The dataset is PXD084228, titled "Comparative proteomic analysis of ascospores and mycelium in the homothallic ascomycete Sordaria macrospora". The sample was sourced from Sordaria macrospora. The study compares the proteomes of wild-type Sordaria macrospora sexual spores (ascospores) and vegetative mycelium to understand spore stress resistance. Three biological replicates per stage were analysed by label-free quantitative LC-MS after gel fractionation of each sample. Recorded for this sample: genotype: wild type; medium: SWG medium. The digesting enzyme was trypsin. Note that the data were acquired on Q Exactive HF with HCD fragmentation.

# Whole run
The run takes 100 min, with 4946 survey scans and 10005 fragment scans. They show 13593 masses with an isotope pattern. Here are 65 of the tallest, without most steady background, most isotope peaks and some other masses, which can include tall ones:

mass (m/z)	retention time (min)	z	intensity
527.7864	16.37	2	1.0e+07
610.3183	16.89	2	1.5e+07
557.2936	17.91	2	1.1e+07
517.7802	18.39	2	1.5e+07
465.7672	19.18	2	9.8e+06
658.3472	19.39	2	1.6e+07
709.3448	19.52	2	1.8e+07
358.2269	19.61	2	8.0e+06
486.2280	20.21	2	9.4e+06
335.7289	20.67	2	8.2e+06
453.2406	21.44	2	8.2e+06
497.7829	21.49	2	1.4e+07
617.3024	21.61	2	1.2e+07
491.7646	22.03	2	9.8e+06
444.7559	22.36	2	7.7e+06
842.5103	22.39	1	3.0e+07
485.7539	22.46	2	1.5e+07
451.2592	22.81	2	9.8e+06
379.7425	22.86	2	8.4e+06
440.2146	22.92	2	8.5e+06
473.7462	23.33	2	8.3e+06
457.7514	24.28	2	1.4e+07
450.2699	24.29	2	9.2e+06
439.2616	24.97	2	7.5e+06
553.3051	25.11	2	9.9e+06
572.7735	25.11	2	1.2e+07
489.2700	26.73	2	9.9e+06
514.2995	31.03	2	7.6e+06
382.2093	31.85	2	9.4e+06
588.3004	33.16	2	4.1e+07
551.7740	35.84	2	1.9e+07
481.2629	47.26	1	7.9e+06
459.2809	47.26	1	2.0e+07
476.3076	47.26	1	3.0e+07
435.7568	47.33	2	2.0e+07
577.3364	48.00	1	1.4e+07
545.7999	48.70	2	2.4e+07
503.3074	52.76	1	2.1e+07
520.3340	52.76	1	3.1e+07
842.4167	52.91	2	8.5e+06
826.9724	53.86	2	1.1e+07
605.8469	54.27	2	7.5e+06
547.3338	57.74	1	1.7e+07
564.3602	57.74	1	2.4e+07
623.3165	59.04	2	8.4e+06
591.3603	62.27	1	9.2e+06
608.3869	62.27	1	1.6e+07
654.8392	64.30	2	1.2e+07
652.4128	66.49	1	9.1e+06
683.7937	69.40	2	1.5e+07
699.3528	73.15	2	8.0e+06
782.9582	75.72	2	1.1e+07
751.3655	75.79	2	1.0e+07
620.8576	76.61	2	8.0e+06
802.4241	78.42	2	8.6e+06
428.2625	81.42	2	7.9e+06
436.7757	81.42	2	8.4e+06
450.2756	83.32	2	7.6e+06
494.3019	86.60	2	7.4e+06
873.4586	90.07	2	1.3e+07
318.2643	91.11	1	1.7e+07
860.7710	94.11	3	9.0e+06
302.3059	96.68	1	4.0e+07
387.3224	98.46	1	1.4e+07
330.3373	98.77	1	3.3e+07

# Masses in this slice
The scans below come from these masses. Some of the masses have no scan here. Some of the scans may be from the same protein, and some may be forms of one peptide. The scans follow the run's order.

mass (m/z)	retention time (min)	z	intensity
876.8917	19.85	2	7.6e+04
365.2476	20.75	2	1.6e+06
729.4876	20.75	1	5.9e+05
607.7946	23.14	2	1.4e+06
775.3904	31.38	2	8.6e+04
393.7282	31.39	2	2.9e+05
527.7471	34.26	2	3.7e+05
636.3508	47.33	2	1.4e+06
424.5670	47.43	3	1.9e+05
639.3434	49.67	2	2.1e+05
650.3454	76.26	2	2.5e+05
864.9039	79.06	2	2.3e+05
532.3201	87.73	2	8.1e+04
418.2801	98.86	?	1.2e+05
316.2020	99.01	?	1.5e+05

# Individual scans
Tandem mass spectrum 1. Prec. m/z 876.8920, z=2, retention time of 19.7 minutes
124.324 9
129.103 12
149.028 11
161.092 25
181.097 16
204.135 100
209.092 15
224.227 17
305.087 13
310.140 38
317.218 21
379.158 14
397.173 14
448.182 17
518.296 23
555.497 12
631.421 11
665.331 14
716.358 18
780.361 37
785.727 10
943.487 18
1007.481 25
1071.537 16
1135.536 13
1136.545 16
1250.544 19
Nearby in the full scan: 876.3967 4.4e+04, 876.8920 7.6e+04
Leading candidate: EPTSSDGANIDM[+15.9949]SNIGK isolated at M+1 99%
Explained peaks: 204.135 y2, 310.140 b3-H2O, 780.361 y7, 1007.481 y9, 518.296 y5, 317.218 y3, 943.487 y9-CH4SO, 716.358 y7-CH4SO, 1136.545 y11 isotope, 209.092 b2-H2O, 665.331 y6, 397.173 b4-H2O, 1135.536 y11, 129.103 y1-H2O

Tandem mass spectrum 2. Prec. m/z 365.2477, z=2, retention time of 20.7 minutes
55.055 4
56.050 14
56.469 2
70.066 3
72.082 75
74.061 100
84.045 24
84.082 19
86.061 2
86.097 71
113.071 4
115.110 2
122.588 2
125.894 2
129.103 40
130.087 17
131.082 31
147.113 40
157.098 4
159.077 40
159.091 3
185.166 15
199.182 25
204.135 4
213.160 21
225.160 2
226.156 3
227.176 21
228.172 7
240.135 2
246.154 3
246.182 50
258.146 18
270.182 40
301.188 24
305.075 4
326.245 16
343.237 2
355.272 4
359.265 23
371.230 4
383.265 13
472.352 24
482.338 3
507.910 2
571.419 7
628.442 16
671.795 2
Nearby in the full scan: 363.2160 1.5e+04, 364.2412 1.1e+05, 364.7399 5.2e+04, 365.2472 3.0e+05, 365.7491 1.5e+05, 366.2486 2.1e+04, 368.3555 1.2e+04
Leading candidate: TGVIIVK 99%
Explained peaks: 74.061 a1, 72.082 Imm-V, 86.097 Imm-L/I, 246.182 y2, 270.182 int. GVI, 147.113 y1, 159.077 b2, 129.103 y1-H2O, 131.082 a2, 199.182 int. II-CO, 472.352 y4, 359.265 y3, 227.176 int. II, 213.160 int. VI, 84.082 Imm-K-NH3, 258.146 b3, 130.087 y1-NH3, 628.442 y6, 326.245 int. VII, 185.166 int. VI-CO, 383.265 int. GVII, 571.419 y5, 228.172 y2-H2O, 371.230 b4, 157.098 int. GV, 343.237 a4, 240.135 b3-H2O

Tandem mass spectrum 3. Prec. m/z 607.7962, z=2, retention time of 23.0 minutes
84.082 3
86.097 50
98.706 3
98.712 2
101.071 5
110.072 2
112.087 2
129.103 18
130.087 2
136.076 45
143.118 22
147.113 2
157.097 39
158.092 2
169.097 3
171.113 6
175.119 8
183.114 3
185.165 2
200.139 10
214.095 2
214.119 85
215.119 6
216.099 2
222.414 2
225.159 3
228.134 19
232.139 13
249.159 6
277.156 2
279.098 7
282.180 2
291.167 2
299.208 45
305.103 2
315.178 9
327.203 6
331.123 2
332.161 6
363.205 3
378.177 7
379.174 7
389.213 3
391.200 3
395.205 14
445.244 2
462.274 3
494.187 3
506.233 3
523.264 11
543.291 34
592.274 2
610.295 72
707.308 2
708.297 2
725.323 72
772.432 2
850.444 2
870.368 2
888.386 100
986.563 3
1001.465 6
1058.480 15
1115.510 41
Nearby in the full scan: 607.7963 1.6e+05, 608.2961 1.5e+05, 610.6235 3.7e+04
Leading candidate: VGGLYDSQYGR 99%
Explained peaks: 888.386 y7, 214.119 b3, 610.295 y5, 725.323 y6, 86.097 Imm-L/I, 136.076 Imm-Y, 299.208 a4, 1115.510 y10, 157.097 b2, 143.118 int. GL-CO, 228.134 int. GGL, 129.103 a2, 395.205 y3, 232.139 y2, 523.264 y4, 175.119 y1, 378.177 y3-NH3, 279.098 int. YD, 1001.465 y8, 249.159 int. LY-CO, 327.203 b4, 171.113 int. GL, 101.071 Imm-Q, 391.200 int. GGLY, 506.233 y4-NH3, 494.187 int. YDSQ, 216.099 int. SQ, 708.297 y6-NH3, 870.368 y7-H2O, 707.308 y6-H2O, 277.156 int. LY, 158.092 y1-NH3, 331.123 int. DSQ, 112.087 Imm-R-NH3

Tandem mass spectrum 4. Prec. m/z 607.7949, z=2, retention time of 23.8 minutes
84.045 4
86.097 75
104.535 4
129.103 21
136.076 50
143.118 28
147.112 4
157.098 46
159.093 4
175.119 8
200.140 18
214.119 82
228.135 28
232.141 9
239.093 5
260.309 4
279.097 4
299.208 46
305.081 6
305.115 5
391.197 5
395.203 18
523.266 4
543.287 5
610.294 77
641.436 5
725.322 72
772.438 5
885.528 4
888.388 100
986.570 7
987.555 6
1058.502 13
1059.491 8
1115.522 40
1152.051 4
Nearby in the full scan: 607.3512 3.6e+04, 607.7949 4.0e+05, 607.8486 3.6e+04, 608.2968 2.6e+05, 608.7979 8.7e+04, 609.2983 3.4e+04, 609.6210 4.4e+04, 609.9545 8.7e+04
The same precursor as scan 3. Recurring here: that scan's y1, y2, y3, y4, y5, y6, y7 and y10.
Leading candidate: VGGLYDSQYGR 99%
Explained peaks: 888.388 y7, 214.119 b3, 610.294 y5, 86.097 Imm-L/I, 725.322 y6, 136.076 Imm-Y, 157.098 b2, 1115.522 y10, 228.135 int. GGL, 129.103 a2, 395.203 y3, 1058.502 y9, 232.141 y2, 175.119 y1, 391.197 int. GGLY, 523.266 y4, 84.045 Imm-Q-NH3, 279.097 int. YD

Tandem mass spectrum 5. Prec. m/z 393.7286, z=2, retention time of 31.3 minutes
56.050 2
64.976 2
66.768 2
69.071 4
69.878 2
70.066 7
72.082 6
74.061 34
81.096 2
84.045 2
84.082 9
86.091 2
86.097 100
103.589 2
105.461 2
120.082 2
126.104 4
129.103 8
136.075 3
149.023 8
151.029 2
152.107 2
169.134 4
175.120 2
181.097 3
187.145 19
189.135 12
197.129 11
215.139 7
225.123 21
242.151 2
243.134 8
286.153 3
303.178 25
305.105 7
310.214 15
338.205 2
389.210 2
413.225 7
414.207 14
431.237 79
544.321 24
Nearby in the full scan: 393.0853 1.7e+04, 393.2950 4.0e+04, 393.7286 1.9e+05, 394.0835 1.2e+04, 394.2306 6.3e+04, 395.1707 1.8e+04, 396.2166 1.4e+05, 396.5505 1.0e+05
Leading candidate: LELQGAR 90% or ELLQGAR 5%
Explained peaks, assuming the first: 86.097 Imm-L/I, 431.237 y4, 303.178 y3, 544.321 y5, 225.123 b2-H2O, 414.207 y4-NH3, 243.134 b2, 215.139 a2, 413.225 y4-H2O, 286.153 y3-NH3, 175.120 y1, 242.151 int. LQ, 84.045 Imm-E-H2O, 338.205 b3-H2O

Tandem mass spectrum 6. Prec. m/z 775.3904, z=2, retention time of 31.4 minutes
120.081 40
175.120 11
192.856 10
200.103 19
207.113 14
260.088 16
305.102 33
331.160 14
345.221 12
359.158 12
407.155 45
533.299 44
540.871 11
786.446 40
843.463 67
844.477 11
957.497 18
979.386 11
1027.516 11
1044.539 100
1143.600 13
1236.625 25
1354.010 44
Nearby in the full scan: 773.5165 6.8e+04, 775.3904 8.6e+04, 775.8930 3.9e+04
Leading candidate: FSGDVSNGPGVTSGLR 90%
Explained peaks: 1044.539 y11, 843.463 y9, 407.155 b4, 533.299 y5, 120.081 Imm-F, 786.446 y8, 957.497 y10, 260.088 int. SGD, 207.113 a2, 1143.600 y12, 345.221 y3, 1027.516 y11-NH3, 175.120 y1

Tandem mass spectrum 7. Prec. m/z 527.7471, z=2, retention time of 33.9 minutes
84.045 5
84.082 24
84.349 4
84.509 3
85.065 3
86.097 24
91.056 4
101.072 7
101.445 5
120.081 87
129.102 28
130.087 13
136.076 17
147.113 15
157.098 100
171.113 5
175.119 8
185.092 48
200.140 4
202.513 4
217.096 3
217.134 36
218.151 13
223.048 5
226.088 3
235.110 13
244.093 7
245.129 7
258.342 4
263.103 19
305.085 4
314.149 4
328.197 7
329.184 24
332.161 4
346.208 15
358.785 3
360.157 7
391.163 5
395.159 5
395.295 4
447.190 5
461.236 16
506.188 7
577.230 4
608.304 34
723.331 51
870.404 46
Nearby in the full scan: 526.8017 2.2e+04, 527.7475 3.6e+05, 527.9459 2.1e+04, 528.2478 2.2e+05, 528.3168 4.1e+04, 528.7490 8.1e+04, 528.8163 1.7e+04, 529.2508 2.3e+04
Leading candidate: SPFDFDQAK 99%
Explained peaks: 157.098 a2, 120.081 Imm-F, 723.331 y6, 185.092 b2, 870.404 y7, 217.134 int. PF-CO, 608.304 y5, 129.102 y1-H2O, 84.082 Imm-K-NH3, 329.184 y3-NH3, 263.103 int. FD, 461.236 y4, 346.208 y3, 147.113 y1, 218.151 y2, 235.110 int. FD-CO, 130.087 y1-NH3, 328.197 y3-H2O, 506.188 int. DFDQ, 101.072 Imm-Q, 360.157 int. PFD, 245.129 int. PF, 244.093 int. DQ, 447.190 b4, 391.163 int. FDQ, 84.045 Imm-Q-NH3, 332.161 b3, 200.140 y2-H2O, 314.149 b3-H2O

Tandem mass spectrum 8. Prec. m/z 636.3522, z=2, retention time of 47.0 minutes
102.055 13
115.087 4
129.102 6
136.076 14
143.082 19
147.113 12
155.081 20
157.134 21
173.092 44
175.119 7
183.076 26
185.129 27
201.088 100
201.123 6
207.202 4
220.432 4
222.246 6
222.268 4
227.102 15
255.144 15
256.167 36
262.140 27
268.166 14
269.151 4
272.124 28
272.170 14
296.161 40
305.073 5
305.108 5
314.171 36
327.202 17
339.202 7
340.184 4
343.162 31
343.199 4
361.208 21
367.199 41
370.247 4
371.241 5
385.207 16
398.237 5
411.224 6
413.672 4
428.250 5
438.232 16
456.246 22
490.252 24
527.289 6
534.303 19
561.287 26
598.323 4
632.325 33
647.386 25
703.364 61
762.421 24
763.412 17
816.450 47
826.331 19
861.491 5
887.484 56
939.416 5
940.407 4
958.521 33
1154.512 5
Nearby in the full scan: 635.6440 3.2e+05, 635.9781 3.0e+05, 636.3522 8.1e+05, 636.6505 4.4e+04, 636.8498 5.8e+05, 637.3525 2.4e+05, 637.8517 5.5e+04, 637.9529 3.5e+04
Leading candidate: EALAALAAAEVDK 90%
Explained peaks: 201.088 b2, 703.364 y7, 887.484 y9, 816.450 y8, 173.092 a2, 367.199 b4-H2O, 296.161 b3-H2O, 314.171 b3, 256.167 int. ALA, 958.521 y10, 632.325 y6, 343.162 int. AAAE, 272.124 int. AAE, 185.129 int. AL, 262.140 y2, 183.076 b2-H2O, 561.287 y5, 490.252 y4, 456.246 b5, 157.134 int. AL-CO, 361.208 y3, 143.082 int. AA, 327.202 int. ALAA, 385.207 b4, 438.232 b5-H2O, 102.055 a1, 147.113 y1, 129.102 y1-H2O, 428.250 a5, 115.087 int. AA-CO, 343.199 y3-H2O

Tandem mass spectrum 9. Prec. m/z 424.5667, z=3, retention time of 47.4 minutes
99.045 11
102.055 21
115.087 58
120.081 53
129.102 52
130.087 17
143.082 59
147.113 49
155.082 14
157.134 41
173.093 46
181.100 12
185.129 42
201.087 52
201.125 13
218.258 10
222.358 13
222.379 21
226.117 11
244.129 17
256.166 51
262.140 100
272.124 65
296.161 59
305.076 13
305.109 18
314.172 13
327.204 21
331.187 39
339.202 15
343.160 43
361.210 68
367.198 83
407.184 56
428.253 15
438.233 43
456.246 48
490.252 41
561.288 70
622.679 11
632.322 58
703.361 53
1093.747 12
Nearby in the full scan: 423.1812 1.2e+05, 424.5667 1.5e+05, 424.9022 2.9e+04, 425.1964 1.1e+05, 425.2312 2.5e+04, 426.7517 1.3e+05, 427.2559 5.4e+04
The same neutral mass as scan 8, in a different charge state and at about the same time. Recurring here: that scan's b5, y1, y2, y3, y4, y5, y6 and y7.
Leading candidate: EALAALAAAEVDK 99%
Explained peaks: 262.140 y2, 367.198 b4-H2O, 561.288 y5, 361.210 y3, 272.124 int. AAE, 143.082 int. AA, 296.161 b3-H2O, 632.322 y6, 115.087 int. AA-CO, 703.361 y7, 201.087 b2, 129.102 y1-H2O, 256.166 int. ALA, 147.113 y1, 456.246 b5, 173.093 a2, 343.160 int. AAAE, 438.233 b5-H2O, 185.129 int. AL, 490.252 y4, 157.134 int. AL-CO, 327.204 int. ALAA, 102.055 a1, 130.087 y1-NH3, 244.129 y2-H2O, 428.253 a5, 314.172 b3

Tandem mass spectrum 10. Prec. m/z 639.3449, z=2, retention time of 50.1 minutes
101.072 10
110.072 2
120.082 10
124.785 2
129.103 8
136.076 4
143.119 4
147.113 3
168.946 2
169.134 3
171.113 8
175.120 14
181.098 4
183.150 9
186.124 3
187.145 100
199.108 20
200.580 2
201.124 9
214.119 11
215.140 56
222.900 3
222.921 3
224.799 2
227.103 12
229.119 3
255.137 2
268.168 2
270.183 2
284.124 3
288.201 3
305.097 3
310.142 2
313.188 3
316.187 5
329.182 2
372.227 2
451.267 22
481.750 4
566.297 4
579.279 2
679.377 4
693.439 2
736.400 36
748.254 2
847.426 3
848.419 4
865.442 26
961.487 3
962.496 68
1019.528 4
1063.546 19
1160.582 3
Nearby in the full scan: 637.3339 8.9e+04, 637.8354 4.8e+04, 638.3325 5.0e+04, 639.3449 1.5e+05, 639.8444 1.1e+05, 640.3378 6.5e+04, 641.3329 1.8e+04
Leading candidate: no peptide assigned

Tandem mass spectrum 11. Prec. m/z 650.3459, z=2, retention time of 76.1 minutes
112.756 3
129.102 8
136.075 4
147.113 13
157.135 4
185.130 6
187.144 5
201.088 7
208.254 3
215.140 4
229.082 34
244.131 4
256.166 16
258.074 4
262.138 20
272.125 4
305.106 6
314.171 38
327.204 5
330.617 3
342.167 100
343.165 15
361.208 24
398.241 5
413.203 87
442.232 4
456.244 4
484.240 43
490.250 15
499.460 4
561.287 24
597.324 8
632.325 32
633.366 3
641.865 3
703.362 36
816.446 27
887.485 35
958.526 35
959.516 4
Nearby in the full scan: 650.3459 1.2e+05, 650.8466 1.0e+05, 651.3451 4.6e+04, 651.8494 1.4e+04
Against scan 8, the neutral mass is about 27.99 Da heavier. Shared peaks include that scan's y3, y4, y5, y6, y7, y8, y9 and y10. Shifted by that mass: that scan's b2 to 229.082, b3 to 342.167, b4 to 413.203, b5 to 484.240.
Leading candidate: [+27.9949]-EALAALAAAEVDK 90%
Explained peaks: 342.167 b3, 413.203 b4, 484.240 b5, 314.171 a3, 703.362 y7, 887.485 y9, 958.526 y10, 229.082 b2, 632.325 y6, 816.446 y8, 561.287 y5, 361.208 y3, 262.138 y2, 256.166 int. ALA, 490.250 y4, 147.113 y1, 597.324 b6, 129.102 y1-H2O, 201.088 a2, 185.130 int. AL, 327.204 int. ALAA, 456.244 a5, 272.125 int. AAE, 244.131 y2-H2O, 157.135 int. AL-CO

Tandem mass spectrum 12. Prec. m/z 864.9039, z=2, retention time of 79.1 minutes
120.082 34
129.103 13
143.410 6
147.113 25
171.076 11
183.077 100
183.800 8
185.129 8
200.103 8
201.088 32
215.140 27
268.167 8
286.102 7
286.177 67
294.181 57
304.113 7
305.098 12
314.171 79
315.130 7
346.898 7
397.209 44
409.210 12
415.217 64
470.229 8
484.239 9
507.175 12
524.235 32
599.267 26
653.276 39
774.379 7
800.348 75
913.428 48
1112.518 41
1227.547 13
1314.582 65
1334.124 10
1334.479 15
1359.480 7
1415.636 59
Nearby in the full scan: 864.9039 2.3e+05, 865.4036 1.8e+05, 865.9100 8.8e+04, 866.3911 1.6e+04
Leading candidate: [+42.0106]-SALTSDAQLFEDDFK 99%
Explained peaks: 183.077 b2-H2O, 314.171 b3, 800.348 y6, 286.177 a3, 1314.582 y11, 415.217 b4, 1415.636 y12, 294.181 y2, 913.428 y7, 397.209 b4-H2O, 1112.518 y9, 653.276 y5, 120.082 Imm-F, 201.088 b2, 524.235 y4, 215.140 int. LT, 599.267 b6-H2O, 147.113 y1, 129.103 y1-H2O, 1227.547 y10, 409.210 y3, 507.175 int. FEDD, 484.239 b5-H2O, 200.103 int. AQ, 185.129 int. AL, 286.102 int. TSD-H2O, 304.113 int. TSD, 315.130 int. DAQ

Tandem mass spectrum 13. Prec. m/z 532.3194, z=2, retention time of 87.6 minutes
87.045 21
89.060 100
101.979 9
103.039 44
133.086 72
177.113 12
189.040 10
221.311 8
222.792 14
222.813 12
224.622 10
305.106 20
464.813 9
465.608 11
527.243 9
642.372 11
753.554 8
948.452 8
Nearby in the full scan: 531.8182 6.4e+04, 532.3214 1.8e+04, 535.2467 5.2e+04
Leading candidate: unidentified

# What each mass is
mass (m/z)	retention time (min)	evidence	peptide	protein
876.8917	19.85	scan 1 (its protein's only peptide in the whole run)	EPTSSDGANIDM[+15.9949]SNIGK isolated at M+1	Uncharacterized protein (A0A8S8ZTI9) (rests on one peptide)
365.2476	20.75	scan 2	TGVIIVK	Profilin (A0A8S8ZRR2)
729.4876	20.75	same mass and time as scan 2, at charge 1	TGVIIVK	Profilin (A0A8S8ZRR2)
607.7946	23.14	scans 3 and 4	VGGLYDSQYGR	CipC-like antibiotic response protein (A0A8S8ZT46)
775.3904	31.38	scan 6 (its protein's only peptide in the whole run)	FSGDVSNGPGVTSGLR	Uncharacterized protein (A0A8S8ZTI9) (rests on one peptide)
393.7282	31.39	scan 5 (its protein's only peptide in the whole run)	LELQGAR	HTH CENPB-type domain-containing protein (A0A8S9A0U7) (rests on one peptide)
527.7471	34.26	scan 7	SPFDFDQAK	CipC-like antibiotic response protein (A0A8S8ZT46)
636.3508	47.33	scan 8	EALAALAAAEVDK	CipC-like antibiotic response protein (A0A8S8ZT46)
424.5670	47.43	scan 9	EALAALAAAEVDK	CipC-like antibiotic response protein (A0A8S8ZT46)
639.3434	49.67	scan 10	unlabelled	-
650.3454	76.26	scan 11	[+27.9949]-EALAALAAAEVDK	CipC-like antibiotic response protein (A0A8S8ZT46)
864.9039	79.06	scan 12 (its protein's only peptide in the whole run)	[+42.0106]-SALTSDAQLFEDDFK	DNA-directed RNA polymerases I, II, and III subunit RPABC3 (A0A8S9A3M8) (rests on one peptide)
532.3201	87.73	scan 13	unlabelled	-
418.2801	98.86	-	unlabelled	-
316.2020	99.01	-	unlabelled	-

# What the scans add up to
- Scans 1 and 6: 2 peptides of Uncharacterized protein (SMACR_07838, A0A8S8ZTI9). These scans cover residues 109-141 of its 149 residues.
- Scans 3, 4, 7, 8, 9 and 11: 3 peptides of CipC-like antibiotic response protein (SMACR_04397, A0A8S8ZT46). These scans cover residues 2-10, 102-114 and 138-148 of its 154 residues.